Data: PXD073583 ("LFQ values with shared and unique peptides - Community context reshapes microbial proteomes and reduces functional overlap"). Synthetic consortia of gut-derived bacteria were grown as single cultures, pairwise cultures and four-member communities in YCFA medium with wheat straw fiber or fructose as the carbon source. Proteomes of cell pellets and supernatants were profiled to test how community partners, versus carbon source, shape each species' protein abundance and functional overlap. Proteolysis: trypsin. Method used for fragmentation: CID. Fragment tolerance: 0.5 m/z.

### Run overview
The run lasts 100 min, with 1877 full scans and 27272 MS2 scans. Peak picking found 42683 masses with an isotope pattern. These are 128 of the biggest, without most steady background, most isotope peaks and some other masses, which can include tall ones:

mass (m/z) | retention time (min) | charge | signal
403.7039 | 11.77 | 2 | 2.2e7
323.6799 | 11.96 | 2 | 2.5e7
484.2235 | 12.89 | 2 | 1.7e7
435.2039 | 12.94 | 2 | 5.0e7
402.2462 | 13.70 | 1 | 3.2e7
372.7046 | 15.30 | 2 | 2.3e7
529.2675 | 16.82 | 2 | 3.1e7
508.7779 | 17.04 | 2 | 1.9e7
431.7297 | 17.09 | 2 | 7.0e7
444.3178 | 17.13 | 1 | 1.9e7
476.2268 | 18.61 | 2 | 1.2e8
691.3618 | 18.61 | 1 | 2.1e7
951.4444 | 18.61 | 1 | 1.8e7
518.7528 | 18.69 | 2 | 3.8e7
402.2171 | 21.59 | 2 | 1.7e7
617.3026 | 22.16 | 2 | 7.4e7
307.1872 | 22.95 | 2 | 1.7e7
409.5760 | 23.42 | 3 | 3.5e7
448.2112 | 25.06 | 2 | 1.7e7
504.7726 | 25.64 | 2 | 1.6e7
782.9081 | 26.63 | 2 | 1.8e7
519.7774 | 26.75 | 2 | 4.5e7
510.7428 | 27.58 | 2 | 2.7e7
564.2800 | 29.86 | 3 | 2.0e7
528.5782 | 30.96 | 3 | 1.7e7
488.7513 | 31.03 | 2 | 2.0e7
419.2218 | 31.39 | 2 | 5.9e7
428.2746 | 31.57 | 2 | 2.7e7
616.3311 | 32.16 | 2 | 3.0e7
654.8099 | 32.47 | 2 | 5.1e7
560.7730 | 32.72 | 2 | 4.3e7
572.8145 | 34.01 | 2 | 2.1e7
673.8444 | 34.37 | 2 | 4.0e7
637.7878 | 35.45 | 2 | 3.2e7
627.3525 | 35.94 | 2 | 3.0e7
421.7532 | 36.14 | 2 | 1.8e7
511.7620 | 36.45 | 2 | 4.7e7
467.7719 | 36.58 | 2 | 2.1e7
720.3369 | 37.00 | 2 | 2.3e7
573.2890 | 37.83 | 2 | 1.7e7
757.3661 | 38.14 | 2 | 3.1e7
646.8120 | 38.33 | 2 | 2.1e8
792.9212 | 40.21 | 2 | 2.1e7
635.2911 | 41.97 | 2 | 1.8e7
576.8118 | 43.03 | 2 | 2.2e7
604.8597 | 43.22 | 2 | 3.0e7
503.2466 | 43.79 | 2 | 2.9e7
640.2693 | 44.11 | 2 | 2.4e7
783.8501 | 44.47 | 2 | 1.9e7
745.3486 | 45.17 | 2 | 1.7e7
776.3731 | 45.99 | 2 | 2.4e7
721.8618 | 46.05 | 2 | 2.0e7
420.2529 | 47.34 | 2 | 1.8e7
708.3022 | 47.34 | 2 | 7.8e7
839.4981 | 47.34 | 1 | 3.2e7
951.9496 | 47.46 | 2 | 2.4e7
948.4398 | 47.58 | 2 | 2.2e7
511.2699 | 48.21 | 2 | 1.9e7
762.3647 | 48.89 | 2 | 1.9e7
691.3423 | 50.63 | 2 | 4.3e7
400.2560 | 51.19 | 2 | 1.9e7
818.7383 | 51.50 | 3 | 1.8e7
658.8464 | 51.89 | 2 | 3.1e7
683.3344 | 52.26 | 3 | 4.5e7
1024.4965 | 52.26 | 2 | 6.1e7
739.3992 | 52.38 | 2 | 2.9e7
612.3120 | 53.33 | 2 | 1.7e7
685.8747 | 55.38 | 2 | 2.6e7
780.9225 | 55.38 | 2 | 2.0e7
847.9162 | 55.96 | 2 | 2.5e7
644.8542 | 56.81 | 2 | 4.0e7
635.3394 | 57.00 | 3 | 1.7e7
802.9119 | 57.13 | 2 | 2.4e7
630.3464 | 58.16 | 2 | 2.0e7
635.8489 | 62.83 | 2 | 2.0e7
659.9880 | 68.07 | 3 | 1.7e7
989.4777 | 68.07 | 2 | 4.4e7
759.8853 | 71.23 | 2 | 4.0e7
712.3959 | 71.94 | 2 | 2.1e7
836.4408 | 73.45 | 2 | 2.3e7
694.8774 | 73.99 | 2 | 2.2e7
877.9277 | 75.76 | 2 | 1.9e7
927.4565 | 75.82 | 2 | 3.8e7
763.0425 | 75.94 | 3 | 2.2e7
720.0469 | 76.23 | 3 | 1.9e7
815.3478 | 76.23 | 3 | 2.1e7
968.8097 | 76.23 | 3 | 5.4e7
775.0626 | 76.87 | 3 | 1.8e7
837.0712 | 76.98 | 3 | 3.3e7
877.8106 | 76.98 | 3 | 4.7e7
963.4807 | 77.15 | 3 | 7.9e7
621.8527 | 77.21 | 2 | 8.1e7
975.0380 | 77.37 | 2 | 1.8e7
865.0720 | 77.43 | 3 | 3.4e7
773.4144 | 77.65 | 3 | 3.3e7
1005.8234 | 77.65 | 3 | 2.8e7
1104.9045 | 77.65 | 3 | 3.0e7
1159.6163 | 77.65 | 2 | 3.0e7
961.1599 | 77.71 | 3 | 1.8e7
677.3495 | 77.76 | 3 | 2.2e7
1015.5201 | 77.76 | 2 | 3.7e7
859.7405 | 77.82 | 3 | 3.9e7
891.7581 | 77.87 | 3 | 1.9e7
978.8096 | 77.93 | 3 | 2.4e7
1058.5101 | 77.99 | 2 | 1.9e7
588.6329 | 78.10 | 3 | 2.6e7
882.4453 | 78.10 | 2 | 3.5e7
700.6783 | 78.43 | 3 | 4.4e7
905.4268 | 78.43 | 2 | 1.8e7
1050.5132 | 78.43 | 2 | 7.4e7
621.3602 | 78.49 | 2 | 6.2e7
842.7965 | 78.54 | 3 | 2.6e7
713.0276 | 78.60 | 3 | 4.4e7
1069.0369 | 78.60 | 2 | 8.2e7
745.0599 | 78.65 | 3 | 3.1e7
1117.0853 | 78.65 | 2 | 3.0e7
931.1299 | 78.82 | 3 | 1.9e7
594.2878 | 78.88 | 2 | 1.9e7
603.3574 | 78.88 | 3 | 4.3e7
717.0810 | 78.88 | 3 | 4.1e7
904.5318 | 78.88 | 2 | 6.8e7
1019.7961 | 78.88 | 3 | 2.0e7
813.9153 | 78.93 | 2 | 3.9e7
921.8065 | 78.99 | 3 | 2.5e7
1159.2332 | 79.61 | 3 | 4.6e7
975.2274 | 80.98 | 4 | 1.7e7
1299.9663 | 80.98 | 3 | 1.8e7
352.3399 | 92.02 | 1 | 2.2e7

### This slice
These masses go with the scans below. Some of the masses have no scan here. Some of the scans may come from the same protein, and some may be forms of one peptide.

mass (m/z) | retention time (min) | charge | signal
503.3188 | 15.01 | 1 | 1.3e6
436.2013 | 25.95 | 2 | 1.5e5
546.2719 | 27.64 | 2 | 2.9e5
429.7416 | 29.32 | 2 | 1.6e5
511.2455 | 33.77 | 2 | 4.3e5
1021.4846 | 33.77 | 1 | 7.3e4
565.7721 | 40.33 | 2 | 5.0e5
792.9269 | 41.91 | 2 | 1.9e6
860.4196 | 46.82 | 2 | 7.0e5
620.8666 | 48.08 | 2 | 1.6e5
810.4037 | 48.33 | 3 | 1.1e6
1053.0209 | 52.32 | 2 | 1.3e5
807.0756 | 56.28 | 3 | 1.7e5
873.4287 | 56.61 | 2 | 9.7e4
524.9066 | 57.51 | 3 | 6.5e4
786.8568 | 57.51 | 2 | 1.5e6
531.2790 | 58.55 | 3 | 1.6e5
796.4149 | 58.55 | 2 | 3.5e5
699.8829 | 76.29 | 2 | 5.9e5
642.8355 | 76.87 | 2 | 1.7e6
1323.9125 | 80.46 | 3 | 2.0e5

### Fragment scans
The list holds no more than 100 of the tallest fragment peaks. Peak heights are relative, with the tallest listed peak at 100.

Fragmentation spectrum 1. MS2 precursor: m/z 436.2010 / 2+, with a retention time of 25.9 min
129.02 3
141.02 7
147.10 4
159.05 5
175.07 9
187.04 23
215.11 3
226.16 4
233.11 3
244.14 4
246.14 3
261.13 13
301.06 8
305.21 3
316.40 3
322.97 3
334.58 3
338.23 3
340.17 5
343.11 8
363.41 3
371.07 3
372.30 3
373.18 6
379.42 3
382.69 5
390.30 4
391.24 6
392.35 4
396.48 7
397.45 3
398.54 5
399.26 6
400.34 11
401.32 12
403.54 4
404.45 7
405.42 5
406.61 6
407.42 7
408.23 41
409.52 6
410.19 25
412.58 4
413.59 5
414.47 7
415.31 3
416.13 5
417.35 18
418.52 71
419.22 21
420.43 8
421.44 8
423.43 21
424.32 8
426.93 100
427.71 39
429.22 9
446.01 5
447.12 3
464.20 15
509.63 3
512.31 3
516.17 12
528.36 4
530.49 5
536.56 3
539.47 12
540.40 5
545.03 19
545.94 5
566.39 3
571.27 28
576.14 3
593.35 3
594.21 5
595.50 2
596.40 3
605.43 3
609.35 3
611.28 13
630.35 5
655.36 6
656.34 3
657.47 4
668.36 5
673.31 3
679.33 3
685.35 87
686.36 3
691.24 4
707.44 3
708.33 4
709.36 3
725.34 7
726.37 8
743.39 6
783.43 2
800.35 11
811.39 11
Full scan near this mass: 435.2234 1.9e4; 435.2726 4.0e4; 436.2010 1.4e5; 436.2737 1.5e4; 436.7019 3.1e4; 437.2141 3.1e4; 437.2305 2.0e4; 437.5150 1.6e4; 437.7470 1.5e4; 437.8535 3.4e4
Labelled peaks: 147.10 (y1 +K), 261.13 (y2 +N), 408.23 (y3 +F), 571.27 (y4 +Y), 685.35 (y5 +N), 343.11 (y5++), 800.35 (y6 +D), 187.04 (b2 +AD), 301.06 (b3 +N), 464.20 (b4 +Y), 611.28 (b5 +F), 725.34 (b6 +N), 244.14 (y2-NH3), 391.24 (y3-NH3), 594.21 (b5-NH3), 159.05 (a2), 426.93 (prec-H2O++), 686.36 (y5 isotope)
Suggested sequence: ADNYFNK (0.99)

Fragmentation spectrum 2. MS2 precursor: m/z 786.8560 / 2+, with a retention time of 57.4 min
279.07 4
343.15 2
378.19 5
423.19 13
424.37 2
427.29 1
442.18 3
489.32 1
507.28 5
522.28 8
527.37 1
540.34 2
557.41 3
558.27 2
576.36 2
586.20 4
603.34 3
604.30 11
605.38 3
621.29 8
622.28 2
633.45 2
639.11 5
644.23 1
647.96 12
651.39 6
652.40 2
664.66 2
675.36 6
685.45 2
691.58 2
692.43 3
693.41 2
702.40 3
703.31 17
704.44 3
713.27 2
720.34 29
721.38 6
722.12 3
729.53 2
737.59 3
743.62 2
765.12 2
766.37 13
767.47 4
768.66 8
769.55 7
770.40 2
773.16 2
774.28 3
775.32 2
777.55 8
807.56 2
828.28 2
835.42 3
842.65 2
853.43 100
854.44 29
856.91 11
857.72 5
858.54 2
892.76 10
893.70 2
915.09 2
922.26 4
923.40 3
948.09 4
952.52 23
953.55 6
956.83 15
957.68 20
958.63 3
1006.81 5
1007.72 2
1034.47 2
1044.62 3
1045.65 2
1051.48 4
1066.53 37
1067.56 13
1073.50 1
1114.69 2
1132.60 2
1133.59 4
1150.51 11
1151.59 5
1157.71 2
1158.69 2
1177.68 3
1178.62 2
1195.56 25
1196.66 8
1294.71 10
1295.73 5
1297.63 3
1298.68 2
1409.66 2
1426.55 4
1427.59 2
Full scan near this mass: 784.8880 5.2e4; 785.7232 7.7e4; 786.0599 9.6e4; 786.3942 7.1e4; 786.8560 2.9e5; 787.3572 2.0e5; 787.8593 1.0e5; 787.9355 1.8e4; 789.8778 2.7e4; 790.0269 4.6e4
Labelled peaks: 423.19 (y3 +FEK), 522.28 (y4 +V), 651.39 (y5 +E), 766.37 (y6 +D), 853.43 (y7 +S), 952.52 (y8 +V), 1066.53 (y9 +N), 1195.56 (y10 +E), 1294.71 (y11 +V), 647.96 (y11++), 279.07 (b2 +YD), 378.19 (b3 +V), 507.28 (b4 +E), 621.29 (b5 +N), 720.34 (b6 +V), 922.26 (b8 +SD), 1051.48 (b9 +E), 1150.51 (b10 +V), 1297.63 (b11 +F), 1426.55 (b12 +E), 835.42 (y7-H2O), 603.34 (b5-H2O), 604.30 (b5-NH3), 702.40 (b6-H2O), 703.31 (b6-NH3), 1132.60 (b10-H2O), 424.37 (y3 isotope), 605.38 (b5-NH3 isotope), 622.28 (b5 isotope), 652.40 (y5 isotope), 704.44 (b6-NH3 isotope), 721.38 (b6 isotope), 767.47 (y6 isotope), 854.44 (y7 isotope), 923.40 (b8 isotope), 953.55 (y8 isotope), 1067.56 (y9 isotope), 1151.59 (b10 isotope), 1196.66 (y10 isotope), 1295.73 (y11 isotope), 1298.68 (b11 isotope), 1427.59 (b12 isotope)
Suggested sequence: YDVENVSDEVFEK (0.99)

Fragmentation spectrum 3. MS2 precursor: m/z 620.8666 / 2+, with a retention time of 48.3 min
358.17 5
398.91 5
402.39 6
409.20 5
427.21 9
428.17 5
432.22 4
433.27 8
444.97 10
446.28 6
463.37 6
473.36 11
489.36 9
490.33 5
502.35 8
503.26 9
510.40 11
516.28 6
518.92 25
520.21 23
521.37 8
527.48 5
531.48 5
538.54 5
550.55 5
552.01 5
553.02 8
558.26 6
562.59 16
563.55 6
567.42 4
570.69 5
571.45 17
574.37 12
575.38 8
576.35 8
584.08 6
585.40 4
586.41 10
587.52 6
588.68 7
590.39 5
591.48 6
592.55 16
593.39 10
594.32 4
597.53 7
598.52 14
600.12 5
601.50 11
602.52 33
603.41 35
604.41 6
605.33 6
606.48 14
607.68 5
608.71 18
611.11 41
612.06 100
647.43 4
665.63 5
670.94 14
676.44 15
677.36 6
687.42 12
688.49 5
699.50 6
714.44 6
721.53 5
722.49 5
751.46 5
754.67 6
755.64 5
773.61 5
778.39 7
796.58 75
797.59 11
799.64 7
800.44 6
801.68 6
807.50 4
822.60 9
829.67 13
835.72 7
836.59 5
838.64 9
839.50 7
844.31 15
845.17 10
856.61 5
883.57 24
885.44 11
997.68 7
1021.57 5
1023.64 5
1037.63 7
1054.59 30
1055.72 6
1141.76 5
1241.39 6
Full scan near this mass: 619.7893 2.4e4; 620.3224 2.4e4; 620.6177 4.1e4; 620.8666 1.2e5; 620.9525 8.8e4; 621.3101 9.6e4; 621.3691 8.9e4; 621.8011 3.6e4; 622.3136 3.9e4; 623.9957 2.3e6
Labelled peaks: 402.39 (y4), 473.36 (y5 +A), 586.41 (y6 +I), 699.50 (y7 +I), 796.58 (y8 +P), 883.57 (y9 +S), 997.68 (y10 +N), 1054.59 (y11 +G), 1141.76 (y12 +S), 571.45 (y12++), 358.17 (b4), 1023.64 (b11), 1037.63 (y11-NH3), 427.21 (b5-H2O), 751.46 (b8-NH3), 822.60 (b9-NH3), 612.06 (prec-H2O++), 797.59 (y8 isotope), 1055.72 (y11 isotope)
Suggested sequence: VSGNSPIIAALAK (0.99)

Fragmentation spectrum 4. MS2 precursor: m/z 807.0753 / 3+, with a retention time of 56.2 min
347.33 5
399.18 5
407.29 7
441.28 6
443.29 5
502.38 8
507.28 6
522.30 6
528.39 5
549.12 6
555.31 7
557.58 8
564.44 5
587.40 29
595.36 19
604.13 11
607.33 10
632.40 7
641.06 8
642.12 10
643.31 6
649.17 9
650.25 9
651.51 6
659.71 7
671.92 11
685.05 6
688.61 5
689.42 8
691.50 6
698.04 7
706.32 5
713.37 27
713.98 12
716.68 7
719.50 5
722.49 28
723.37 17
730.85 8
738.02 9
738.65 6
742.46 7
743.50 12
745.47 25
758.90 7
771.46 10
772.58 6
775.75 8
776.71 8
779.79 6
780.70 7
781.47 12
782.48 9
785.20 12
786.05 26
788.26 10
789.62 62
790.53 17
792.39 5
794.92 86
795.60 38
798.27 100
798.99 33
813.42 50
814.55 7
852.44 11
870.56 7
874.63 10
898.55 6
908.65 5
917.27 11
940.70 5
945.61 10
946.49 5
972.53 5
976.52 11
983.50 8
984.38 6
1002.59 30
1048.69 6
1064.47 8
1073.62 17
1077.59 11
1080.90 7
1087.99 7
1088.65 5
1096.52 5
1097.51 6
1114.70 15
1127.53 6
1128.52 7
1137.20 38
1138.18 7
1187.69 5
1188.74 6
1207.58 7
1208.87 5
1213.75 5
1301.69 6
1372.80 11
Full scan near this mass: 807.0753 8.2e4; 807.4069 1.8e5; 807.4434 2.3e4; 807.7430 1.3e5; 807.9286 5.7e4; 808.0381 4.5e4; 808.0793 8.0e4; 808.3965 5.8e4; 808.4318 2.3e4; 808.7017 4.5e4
Labelled peaks: 587.40 (y5), 813.42 (y7 +PE), 976.52 (y8 +Y), 1077.59 (y9 +T), 604.13 (y10++ +E), 771.46 (b7), 1114.70 (b10 +ETL), 1213.75 (b11 +V), 607.33 (b11++), 671.92 (b12++ +E), 722.49 (b13++ +T), 852.44 (b15++ +YP), 917.27 (b16++ +E), 1137.20 (b20++), 983.50 (b9-H2O), 794.92 (b14-H2O++), 743.50 (a7), 772.58 (b7 isotope), 814.55 (y7 isotope), 984.38 (b9-H2O isotope)
Suggested sequence: IIDETKAETLVETYPEPEDVK (0.99)

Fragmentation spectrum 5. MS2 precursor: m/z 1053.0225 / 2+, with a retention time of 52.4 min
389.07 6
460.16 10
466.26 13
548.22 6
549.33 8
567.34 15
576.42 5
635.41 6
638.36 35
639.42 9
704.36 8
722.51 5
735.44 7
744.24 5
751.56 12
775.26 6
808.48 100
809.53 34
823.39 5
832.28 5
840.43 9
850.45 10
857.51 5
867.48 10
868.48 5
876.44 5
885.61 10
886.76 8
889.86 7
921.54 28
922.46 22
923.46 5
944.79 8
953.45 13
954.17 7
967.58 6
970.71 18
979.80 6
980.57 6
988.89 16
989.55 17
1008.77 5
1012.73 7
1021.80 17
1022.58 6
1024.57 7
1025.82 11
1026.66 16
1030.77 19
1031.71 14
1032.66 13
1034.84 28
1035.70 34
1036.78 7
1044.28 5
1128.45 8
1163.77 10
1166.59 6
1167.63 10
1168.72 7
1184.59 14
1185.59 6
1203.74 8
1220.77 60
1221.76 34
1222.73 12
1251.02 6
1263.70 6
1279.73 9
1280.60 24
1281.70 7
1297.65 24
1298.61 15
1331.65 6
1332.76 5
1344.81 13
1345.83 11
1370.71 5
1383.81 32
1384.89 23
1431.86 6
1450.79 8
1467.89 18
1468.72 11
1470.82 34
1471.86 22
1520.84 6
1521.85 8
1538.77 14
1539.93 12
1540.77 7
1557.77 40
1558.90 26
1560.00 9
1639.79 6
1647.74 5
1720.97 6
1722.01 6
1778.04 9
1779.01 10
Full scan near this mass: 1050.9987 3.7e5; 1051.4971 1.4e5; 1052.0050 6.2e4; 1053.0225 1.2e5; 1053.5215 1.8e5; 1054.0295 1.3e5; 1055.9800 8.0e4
Labelled peaks: 466.26 (y4), 567.34 (y5 +T), 638.36 (y6 +A), 751.56 (y7 +L), 808.48 (y8 +G), 921.54 (y9 +I), 1163.77 (y11 +NQ), 1220.77 (y12 +G), 1383.81 (y13 +Y), 1470.82 (y14 +S), 1557.77 (y15 +S), 1720.97 (y16 +Y), 1778.04 (y17 +G), 953.45 (y18++ +Q), 1024.57 (y20++ +AA), 548.22 (b6), 635.41 (b7 +S), 722.51 (b8 +S), 1184.59 (b12), 1297.65 (b13 +I), 1467.89 (b15 +GL), 1538.77 (b16 +A), 1639.79 (b17 +T), 549.33 (y5-H2O), 1203.74 (y12-NH3), 704.36 (b8-H2O), 867.48 (b9-H2O), 1166.59 (b12-H2O), 1280.60 (b13-NH3), 1450.79 (b15-NH3), 1520.84 (b16-H2O), 1521.85 (b16-NH3), 857.51 (a9), 639.42 (y6 isotope), 809.53 (y8 isotope), 1185.59 (b12 isotope), 1221.76 (y12 isotope), 1281.70 (b13-NH3 isotope), 1298.61 (b13 isotope), 1384.89 (y13 isotope), 1468.72 (b15 isotope), 1471.86 (y14 isotope), 1539.93 (b16 isotope), 1558.90 (y15 isotope), 1722.01 (y16 isotope), 1779.01 (y17 isotope)
Suggested sequence: GAAQGYSSYGNQIGLATGYVK (0.99)

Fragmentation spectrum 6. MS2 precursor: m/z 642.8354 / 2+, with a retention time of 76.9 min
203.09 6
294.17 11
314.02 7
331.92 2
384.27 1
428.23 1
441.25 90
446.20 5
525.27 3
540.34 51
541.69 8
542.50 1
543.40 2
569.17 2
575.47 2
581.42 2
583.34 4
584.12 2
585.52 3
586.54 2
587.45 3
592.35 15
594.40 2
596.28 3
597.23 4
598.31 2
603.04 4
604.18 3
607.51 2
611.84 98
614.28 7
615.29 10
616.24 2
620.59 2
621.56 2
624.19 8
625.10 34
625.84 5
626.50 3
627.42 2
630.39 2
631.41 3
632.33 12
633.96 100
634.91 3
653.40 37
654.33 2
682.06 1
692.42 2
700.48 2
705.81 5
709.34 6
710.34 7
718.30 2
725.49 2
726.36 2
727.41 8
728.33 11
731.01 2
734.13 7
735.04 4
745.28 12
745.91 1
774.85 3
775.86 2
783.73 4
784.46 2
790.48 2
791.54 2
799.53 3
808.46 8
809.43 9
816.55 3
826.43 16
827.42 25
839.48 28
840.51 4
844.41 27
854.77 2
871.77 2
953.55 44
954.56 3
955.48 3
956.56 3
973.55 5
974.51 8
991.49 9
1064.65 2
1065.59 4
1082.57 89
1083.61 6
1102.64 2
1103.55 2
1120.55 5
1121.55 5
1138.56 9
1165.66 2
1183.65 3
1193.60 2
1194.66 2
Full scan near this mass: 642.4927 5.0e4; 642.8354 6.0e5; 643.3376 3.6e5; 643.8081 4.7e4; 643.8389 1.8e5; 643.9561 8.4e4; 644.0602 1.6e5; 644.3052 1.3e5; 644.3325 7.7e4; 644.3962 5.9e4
Labelled peaks: 294.17 (y2 +FK), 441.25 (y3 +F), 540.34 (y4 +V), 653.40 (y5 +L), 839.48 (y6 +W), 953.55 (y7 +N), 1082.57 (y8 +E), 541.69 (y8++), 1183.65 (y9 +T), 592.35 (y9++), 203.09 (b2 +TT), 446.20 (b4 +EN), 632.33 (b5 +W), 745.28 (b6 +L), 844.41 (b7 +V), 991.49 (b8 +F), 1138.56 (b9 +F), 1064.65 (y8-H2O), 1065.59 (y8-NH3), 614.28 (b5-H2O), 615.29 (b5-NH3), 727.41 (b6-H2O), 728.33 (b6-NH3), 826.43 (b7-H2O), 827.42 (b7-NH3), 973.55 (b8-H2O), 974.51 (b8-NH3), 1120.55 (b9-H2O), 633.96 (prec-H2O++), 616.24 (b5-NH3 isotope), 654.33 (y5 isotope), 840.51 (y6 isotope), 954.56 (y7 isotope), 1083.61 (y8 isotope)
Suggested sequence: TTENWLVFFK (0.99)

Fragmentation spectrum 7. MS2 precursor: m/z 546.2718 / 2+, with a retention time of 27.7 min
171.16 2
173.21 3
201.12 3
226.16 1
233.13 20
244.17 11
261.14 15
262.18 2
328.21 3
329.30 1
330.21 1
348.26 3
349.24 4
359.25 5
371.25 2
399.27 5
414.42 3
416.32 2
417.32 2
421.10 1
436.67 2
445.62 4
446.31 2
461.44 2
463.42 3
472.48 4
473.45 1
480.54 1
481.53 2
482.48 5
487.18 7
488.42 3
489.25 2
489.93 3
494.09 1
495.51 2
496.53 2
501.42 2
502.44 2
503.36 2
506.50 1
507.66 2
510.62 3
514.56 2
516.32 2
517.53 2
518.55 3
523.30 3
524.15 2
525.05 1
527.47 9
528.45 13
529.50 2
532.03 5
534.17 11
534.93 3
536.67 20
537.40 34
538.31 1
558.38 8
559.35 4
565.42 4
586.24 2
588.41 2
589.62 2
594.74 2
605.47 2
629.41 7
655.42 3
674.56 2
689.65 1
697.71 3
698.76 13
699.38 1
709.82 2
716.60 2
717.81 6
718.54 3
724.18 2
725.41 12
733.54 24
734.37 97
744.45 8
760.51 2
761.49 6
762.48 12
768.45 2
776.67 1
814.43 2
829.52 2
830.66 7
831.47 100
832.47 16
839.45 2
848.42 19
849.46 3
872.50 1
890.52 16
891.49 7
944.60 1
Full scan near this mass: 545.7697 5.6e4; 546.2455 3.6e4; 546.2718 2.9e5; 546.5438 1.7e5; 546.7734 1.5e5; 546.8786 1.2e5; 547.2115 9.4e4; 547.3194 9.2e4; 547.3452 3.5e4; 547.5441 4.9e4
Labelled peaks: 244.17 (y2 +PK), 359.25 (y3 +D), 487.18 (y4 +Q), 558.38 (y5 +A), 629.41 (y6 +A), 744.45 (y7 +D), 831.47 (y8 +S), 261.14 (b2 +FI), 348.26 (b3 +S), 463.42 (b4 +D), 534.17 (b5 +A), 605.47 (b6 +A), 733.54 (b7 +Q), 848.42 (b8 +D), 233.13 (a2), 537.40 (prec-H2O++), 559.35 (y5 isotope), 832.47 (y8 isotope), 849.46 (b8 isotope)
Suggested sequence: FISDAAQDPK (0.99)

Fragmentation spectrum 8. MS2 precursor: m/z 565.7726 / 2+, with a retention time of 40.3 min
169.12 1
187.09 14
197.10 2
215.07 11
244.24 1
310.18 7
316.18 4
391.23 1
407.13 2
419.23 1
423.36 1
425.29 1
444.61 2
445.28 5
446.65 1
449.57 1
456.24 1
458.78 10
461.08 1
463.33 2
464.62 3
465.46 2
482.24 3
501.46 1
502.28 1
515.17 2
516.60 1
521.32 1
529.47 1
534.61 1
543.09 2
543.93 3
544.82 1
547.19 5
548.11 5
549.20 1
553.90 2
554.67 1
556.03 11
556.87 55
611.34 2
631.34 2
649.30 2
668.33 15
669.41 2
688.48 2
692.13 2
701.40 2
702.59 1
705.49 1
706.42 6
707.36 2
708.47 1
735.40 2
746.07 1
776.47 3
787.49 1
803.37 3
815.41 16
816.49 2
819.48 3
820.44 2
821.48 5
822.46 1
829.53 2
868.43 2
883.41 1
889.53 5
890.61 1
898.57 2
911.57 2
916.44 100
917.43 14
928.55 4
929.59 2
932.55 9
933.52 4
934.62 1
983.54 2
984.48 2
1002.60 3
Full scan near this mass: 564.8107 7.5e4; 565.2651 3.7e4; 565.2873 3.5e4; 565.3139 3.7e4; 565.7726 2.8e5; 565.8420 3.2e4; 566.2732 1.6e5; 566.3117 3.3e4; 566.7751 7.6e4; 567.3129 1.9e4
Labelled peaks: 310.18 (y2 +YK), 482.24 (y4 +GD), 668.33 (y6 +GE), 815.41 (y7 +F), 916.44 (y8 +T), 458.78 (y8++), 215.07 (b2 +TI), 316.18 (b3 +T), 706.42 (b7), 821.48 (b8 +D), 445.28 (b4-H2O), 688.48 (b7-H2O), 803.37 (b8-H2O), 187.09 (a2), 556.87 (prec-H2O++), 669.41 (y6 isotope), 707.36 (b7 isotope), 816.49 (y7 isotope), 822.46 (b8 isotope), 917.43 (y8 isotope)
Suggested sequence: TITFGEGDYK (0.99)

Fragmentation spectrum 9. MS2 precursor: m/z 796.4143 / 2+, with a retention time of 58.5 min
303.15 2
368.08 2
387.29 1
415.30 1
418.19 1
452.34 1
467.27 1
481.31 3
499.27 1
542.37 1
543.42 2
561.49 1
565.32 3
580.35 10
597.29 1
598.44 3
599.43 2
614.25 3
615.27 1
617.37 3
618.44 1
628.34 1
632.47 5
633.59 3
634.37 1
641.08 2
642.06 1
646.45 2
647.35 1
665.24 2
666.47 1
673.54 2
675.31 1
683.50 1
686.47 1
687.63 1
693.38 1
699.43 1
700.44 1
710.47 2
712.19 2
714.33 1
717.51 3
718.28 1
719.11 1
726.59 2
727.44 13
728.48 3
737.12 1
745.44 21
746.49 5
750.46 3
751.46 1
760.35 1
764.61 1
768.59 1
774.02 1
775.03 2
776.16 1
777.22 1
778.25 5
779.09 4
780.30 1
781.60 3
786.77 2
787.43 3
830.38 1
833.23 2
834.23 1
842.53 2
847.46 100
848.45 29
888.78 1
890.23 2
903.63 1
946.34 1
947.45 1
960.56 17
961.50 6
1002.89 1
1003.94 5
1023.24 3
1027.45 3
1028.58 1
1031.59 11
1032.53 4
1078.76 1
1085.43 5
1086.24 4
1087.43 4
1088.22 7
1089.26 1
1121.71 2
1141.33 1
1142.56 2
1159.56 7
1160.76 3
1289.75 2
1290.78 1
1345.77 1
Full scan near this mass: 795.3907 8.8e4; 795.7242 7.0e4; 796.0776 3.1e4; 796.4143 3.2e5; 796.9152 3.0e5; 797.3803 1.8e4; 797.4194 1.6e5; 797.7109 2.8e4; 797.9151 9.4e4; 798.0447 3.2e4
Labelled peaks: 303.15 (y2 +QR), 565.32 (y4 +FD), 750.46 (y6 +GQ), 847.46 (y7 +P), 960.56 (y8 +L), 1031.59 (y9 +A), 1159.56 (y10 +Q), 580.35 (y10++), 673.54 (y12++ +SV), 632.47 (b6), 745.44 (b7 +L), 614.25 (b6-H2O), 727.44 (b7-H2O), 717.51 (a7), 787.43 (prec-H2O++), 746.49 (b7 isotope), 751.46 (y6 isotope), 848.45 (y7 isotope), 961.50 (y8 isotope), 1032.53 (y9 isotope)
Suggested sequence: VFSVQALPGQFDQR (0.99)

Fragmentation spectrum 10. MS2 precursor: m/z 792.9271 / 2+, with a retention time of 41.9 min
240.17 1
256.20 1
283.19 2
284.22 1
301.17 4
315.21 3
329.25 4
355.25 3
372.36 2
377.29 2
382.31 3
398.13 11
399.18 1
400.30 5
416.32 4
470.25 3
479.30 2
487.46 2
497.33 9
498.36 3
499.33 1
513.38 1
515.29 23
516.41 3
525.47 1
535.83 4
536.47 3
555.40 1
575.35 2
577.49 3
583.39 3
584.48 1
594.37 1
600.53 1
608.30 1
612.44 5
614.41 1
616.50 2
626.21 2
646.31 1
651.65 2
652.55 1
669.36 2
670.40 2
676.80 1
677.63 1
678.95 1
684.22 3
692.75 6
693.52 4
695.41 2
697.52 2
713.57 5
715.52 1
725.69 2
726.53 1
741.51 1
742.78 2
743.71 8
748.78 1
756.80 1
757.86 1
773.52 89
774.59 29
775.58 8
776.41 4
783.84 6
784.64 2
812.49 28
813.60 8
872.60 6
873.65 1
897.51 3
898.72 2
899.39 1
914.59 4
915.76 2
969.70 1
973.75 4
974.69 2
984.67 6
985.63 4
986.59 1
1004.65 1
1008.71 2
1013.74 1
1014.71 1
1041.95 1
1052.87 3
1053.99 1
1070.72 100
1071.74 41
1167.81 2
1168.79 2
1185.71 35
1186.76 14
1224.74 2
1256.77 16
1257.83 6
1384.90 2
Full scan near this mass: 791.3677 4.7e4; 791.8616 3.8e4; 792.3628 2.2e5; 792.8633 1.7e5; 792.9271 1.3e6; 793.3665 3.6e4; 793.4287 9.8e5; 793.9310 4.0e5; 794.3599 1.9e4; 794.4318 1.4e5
Labelled peaks: 577.49 (y5), 773.52 (y7 +PV), 872.60 (y8 +V), 973.75 (y9 +T), 1070.72 (y10 +P), 535.83 (y10++), 1185.71 (y11 +D), 1256.77 (y12 +A), 743.71 (y15++ +TGA), 329.25 (b4), 400.30 (b5 +A), 515.29 (b6 +D), 612.44 (b7 +P), 812.49 (b9 +TV), 1224.74 (b13), 382.31 (b5-H2O), 497.33 (b6-H2O), 301.17 (a4), 372.36 (a5), 498.36 (b6-H2O isotope), 516.41 (b6 isotope), 774.59 (y7 isotope), 813.60 (b9 isotope), 873.65 (y8 isotope), 974.69 (y9 isotope), 1071.74 (y10 isotope), 1186.76 (y11 isotope), 1257.83 (y12 isotope)
Suggested sequence: VTGAADPTVPVSETLK (0.99)

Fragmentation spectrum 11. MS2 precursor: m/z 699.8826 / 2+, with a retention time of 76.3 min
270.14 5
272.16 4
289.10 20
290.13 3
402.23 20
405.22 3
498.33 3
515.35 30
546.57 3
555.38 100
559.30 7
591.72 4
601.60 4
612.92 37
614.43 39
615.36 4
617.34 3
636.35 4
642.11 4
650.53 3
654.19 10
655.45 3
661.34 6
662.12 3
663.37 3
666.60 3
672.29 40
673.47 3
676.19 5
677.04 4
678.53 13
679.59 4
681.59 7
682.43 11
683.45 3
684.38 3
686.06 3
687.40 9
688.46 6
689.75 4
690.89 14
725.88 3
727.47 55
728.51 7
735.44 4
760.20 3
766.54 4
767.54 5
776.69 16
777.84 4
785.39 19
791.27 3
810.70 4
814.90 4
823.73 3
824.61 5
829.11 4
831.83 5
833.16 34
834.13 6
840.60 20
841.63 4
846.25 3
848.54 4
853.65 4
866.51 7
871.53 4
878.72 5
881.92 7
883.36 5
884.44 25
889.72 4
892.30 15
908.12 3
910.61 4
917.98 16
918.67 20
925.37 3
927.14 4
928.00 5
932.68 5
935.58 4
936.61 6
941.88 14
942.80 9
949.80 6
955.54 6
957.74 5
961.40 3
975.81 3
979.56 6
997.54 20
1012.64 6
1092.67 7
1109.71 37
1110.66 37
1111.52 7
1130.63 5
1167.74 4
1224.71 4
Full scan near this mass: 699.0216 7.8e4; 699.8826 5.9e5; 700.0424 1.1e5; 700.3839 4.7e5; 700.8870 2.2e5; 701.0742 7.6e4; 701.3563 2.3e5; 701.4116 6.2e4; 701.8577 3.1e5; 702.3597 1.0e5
Labelled peaks: 289.10 (y3 +GGR), 402.23 (y4 +L), 515.35 (y5 +L), 614.43 (y6 +V), 727.47 (y7 +I), 840.60 (y8 +I), 955.54 (y9 +D), 1012.64 (y10 +G), 1109.71 (y11 +P), 555.38 (y11++), 612.92 (y12++ +D), 290.13 (b3 +SSD), 559.30 (b6 +PGD), 672.29 (b7 +I), 785.39 (b8 +I), 884.44 (b9 +V), 997.54 (b10 +L), 1167.74 (b12 +LG), 654.19 (b7-H2O), 866.51 (b9-H2O), 979.56 (b10-H2O), 690.89 (prec-H2O++), 615.36 (y6 isotope), 673.47 (b7 isotope), 728.51 (y7 isotope), 841.63 (y8 isotope)
Suggested sequence: SSDPGDIIVLLGGR (0.99)

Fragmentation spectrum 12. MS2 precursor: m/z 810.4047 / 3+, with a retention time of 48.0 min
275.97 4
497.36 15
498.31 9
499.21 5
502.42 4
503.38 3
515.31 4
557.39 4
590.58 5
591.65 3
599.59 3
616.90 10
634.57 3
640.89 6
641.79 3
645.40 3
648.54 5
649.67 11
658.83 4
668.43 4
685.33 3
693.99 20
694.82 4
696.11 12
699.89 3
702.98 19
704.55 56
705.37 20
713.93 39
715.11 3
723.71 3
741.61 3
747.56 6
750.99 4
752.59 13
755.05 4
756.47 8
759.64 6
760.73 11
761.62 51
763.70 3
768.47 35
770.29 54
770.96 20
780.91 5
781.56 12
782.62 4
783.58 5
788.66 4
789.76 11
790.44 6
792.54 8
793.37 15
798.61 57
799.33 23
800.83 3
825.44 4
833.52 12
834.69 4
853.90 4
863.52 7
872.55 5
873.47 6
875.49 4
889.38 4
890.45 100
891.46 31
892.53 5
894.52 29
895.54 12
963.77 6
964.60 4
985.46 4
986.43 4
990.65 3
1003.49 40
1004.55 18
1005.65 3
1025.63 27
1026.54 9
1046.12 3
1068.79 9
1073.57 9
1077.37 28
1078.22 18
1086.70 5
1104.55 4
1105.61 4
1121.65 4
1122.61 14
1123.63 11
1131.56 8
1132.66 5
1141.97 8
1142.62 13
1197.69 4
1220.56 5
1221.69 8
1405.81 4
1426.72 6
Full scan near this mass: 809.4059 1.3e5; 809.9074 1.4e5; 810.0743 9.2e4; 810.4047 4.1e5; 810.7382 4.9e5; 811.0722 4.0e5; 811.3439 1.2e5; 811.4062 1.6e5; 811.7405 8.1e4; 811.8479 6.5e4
Labelled peaks: none made
Suggested sequence: not identified

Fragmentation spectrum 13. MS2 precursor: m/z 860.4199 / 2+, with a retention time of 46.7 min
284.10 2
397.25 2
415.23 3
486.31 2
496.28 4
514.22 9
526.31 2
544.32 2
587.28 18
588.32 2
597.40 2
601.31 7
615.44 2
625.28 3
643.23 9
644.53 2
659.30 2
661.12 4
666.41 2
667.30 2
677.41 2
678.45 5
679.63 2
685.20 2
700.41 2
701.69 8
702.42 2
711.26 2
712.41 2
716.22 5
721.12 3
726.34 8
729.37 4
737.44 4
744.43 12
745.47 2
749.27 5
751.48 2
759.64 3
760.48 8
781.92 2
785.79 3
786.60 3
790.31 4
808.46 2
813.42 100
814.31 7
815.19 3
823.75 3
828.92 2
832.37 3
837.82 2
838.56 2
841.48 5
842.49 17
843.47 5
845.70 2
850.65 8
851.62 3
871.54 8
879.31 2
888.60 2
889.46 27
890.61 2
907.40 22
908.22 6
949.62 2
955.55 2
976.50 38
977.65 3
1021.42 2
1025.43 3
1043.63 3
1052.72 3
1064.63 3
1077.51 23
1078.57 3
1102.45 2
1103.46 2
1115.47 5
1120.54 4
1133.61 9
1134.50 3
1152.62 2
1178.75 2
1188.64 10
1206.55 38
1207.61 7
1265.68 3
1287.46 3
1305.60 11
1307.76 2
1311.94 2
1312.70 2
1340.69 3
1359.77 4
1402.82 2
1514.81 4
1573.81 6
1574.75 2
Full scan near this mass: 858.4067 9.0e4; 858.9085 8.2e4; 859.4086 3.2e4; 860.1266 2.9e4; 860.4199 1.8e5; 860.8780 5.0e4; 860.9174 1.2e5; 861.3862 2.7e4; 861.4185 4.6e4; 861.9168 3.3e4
Compared with scan 4, the neutral mass is about 699.38 Da lighter. The peaks in common include scan 4's y5, y7, y8 and y9. Moved by the same mass: scan 4's b10 to 415.23 (b4 here), b11 to 514.22 (b5 here).
Labelled peaks: 587.28 (y5), 813.42 (y7 +PE), 976.50 (y8 +Y), 1077.51 (y9 +T), 1206.55 (y10 +E), 1305.60 (y11 +V), 760.48 (y13++ +TL), 415.23 (b4), 514.22 (b5 +V), 643.23 (b6 +E), 744.43 (b7 +T), 907.40 (b8 +Y), 1133.61 (b10 +PE), 1359.77 (b12 +PE), 1573.81 (b14 +DV), 284.10 (b3-H2O), 397.25 (b4-H2O), 496.28 (b5-H2O), 625.28 (b6-H2O), 726.34 (b7-H2O), 889.46 (b8-H2O), 1115.47 (b10-H2O), 486.31 (a5), 588.32 (y5 isotope), 745.47 (b7 isotope), 814.31 (y7 isotope), 890.61 (b8-H2O isotope), 908.22 (b8 isotope), 977.65 (y8 isotope), 1078.57 (y9 isotope), 1134.50 (b10 isotope), 1207.61 (y10 isotope), 1574.75 (b14 isotope)
Suggested sequence: AETLVETYPEPEDVK (0.99)

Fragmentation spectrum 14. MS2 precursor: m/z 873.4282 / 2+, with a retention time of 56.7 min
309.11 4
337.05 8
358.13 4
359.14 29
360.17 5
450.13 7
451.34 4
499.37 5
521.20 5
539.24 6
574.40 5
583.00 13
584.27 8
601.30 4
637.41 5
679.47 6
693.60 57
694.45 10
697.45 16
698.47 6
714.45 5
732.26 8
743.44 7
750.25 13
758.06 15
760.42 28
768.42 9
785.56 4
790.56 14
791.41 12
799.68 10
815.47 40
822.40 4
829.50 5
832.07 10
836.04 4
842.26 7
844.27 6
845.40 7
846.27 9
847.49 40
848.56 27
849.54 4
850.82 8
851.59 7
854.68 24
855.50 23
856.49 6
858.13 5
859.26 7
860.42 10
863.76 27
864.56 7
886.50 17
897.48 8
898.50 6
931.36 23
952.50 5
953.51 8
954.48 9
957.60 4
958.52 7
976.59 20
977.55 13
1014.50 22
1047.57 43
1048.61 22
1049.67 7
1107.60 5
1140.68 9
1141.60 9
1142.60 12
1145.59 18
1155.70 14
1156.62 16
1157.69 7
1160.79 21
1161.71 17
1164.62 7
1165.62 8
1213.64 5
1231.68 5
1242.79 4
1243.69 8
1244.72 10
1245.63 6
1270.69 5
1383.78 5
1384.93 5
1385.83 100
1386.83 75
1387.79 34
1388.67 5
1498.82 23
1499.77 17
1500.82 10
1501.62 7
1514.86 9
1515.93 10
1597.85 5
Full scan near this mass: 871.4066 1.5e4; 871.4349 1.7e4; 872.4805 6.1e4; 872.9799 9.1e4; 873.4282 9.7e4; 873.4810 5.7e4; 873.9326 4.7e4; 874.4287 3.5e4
Labelled peaks: 815.47 (y7), 886.50 (y8 +A), 957.60 (y9 +A), 1014.50 (y10 +G), 1145.59 (y11 +M), 1244.72 (y12 +V), 743.44 (y15++ +IGA), 601.30 (b6), 732.26 (b7 +M), 860.42 (b9 +GA), 931.36 (b10 +A), 1156.62 (b12 +PQ), 1597.85 (y16-NH3), 584.27 (b6-NH3), 714.45 (b7-H2O), 1157.69 (b12 isotope), 1245.63 (y12 isotope)
Suggested sequence: MEIGAVMGAAPQANVMR (0.90)

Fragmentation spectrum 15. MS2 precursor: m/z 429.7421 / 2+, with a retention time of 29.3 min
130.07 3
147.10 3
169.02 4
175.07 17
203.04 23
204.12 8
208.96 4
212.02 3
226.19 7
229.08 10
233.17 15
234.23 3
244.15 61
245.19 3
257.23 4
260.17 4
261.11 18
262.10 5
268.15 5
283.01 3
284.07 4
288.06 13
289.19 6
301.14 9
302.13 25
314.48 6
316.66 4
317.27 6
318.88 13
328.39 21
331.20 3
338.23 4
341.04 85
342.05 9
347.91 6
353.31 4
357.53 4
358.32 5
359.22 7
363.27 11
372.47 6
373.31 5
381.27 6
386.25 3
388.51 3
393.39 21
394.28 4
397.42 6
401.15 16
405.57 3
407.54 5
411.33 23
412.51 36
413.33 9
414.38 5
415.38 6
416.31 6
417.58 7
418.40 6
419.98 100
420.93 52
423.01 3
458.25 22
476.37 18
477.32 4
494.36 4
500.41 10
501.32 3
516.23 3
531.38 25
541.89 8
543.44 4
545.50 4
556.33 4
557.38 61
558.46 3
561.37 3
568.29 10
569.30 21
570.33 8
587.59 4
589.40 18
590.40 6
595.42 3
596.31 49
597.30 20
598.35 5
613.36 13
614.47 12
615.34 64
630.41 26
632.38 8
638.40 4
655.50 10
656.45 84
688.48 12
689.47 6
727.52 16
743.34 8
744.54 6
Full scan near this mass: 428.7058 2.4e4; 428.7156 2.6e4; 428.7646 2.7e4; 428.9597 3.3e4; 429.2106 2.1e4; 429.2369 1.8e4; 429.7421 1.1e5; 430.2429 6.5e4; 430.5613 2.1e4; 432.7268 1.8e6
Labelled peaks: 147.10 (y1 +K), 244.15 (y2 +P), 359.22 (y3 +D), 458.25 (y4 +V), 557.38 (y5 +V), 656.45 (y6 +V), 727.52 (y7 +A), 203.04 (b2 +MA), 302.13 (b3 +V), 401.15 (b4 +V), 500.41 (b5 +V), 615.34 (b6 +D), 130.07 (y1-NH3), 226.19 (y2-H2O), 638.40 (y6-H2O), 284.07 (b3-H2O), 175.07 (a2), 501.32 (b5 isotope), 558.46 (y5 isotope)
Suggested sequence: MAVVVDPK (0.99)

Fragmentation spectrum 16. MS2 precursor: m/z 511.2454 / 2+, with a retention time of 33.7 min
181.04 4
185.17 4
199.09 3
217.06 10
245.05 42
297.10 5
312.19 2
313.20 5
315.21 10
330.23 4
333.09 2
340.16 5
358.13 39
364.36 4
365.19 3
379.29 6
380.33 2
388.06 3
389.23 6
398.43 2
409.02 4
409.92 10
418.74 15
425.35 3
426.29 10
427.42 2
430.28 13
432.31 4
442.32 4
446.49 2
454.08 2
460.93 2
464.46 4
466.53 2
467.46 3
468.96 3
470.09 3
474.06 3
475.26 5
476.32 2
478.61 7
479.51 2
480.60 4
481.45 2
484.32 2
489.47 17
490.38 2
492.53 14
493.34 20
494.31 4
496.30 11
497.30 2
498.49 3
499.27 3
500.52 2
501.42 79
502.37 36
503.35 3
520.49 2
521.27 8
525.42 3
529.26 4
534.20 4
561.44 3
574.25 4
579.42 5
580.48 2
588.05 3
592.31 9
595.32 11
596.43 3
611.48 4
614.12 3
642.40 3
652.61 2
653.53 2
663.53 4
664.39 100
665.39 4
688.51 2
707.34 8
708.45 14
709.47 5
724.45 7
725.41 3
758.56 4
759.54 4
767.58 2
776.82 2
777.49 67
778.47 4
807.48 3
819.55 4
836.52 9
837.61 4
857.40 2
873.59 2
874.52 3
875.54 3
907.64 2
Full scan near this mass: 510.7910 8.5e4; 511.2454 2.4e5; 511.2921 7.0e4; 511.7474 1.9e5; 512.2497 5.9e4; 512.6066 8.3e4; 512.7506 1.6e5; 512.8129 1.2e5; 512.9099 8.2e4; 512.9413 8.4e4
Labelled peaks: 315.21 (y3 +PAK), 430.28 (y4 +D), 501.42 (y5 +A), 664.39 (y6 +Y), 777.49 (y7 +L), 245.05 (b2 +DE), 358.13 (b3 +L), 521.27 (b4 +Y), 592.31 (b5 +A), 707.34 (b6 +D), 484.32 (y5-NH3), 340.16 (b3-H2O), 574.25 (b5-H2O), 857.40 (b8-H2O), 217.06 (a2), 330.23 (a3), 665.39 (y6 isotope), 778.47 (y7 isotope)
Suggested sequence: DELYADPAK (0.99)

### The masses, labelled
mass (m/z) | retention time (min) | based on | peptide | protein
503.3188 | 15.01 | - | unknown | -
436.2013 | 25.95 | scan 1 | ADNYFNK | Phosphoribosylformylglycinamidine synthase (A0A1M6BFQ8)
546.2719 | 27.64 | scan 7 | FISDAAQDPK | ppk
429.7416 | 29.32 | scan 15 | MAVVVDPK | Phosphoribosylformylglycinamidine synthase (A0A1M6BFQ8)
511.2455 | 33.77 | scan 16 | DELYADPAK | Phosphoribosylformylglycinamidine synthase (A0A1M6BFQ8)
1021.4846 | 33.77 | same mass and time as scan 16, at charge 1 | DELYADPAK | Phosphoribosylformylglycinamidine synthase (A0A1M6BFQ8)
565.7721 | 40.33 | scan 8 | TITFGEGDYK | Phosphoribosylformylglycinamidine synthase (A0A1M6BFQ8)
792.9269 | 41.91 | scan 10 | VTGAADPTVPVSETLK | Phosphoribosylformylglycinamidine synthase (A0A1M6BFQ8)
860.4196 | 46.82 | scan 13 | AETLVETYPEPEDVK | Phosphoribosylformylglycinamidine synthase (A0A1M6BFQ8)
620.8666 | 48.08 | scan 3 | VSGNSPIIAALAK | ppk
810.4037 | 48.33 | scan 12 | unknown | -
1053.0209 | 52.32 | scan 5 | GAAQGYSSYGNQIGLATGYVK | Phosphoribosylformylglycinamidine synthase (A0A1M6BFQ8)
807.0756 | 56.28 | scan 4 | IIDETKAETLVETYPEPEDVK | Phosphoribosylformylglycinamidine synthase (A0A1M6BFQ8)
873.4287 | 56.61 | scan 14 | MEIGAVMGAAPQANVMR | Phosphoribosylformylglycinamidine synthase (A0A1M6BFQ8)
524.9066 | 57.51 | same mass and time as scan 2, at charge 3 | YDVENVSDEVFEK | Phosphoribosylformylglycinamidine synthase (A0A1M6BFQ8)
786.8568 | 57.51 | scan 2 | YDVENVSDEVFEK | Phosphoribosylformylglycinamidine synthase (A0A1M6BFQ8)
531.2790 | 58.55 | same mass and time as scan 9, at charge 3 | VFSVQALPGQFDQR | Phosphoribosylformylglycinamidine synthase (A0A1M6BFQ8)
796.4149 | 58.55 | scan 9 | VFSVQALPGQFDQR | Phosphoribosylformylglycinamidine synthase (A0A1M6BFQ8)
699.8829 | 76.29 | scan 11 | SSDPGDIIVLLGGR | Phosphoribosylformylglycinamidine synthase (A0A1M6BFQ8)
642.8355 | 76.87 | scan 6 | TTENWLVFFK | Phosphoribosylformylglycinamidine synthase (A0A1M6BFQ8)
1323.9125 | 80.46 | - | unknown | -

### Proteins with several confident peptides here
- Scans 1, 2, 4, 5, 6, 8, 9, 10, 11, 13, 14, 15 and 16: 13 peptides of Phosphoribosylformylglycinamidine synthase (SAMN02745229_03150, A0A1M6BFQ8, Butyrivibrio fibrisolvens). These scans cover residues 42-54, 81-94, 145-165, 236-245, 260-268, 320-329, 369-384, 395-415, 427-443, 445-458, 560-567 and 631-637 of its 1266 residues.
- Scans 3 and 7: 2 peptides of Polyphosphate kinase (ppk, A0A1M5W855, Butyrivibrio fibrisolvens). These scans cover residues 388-397 and 408-420 of its 739 residues.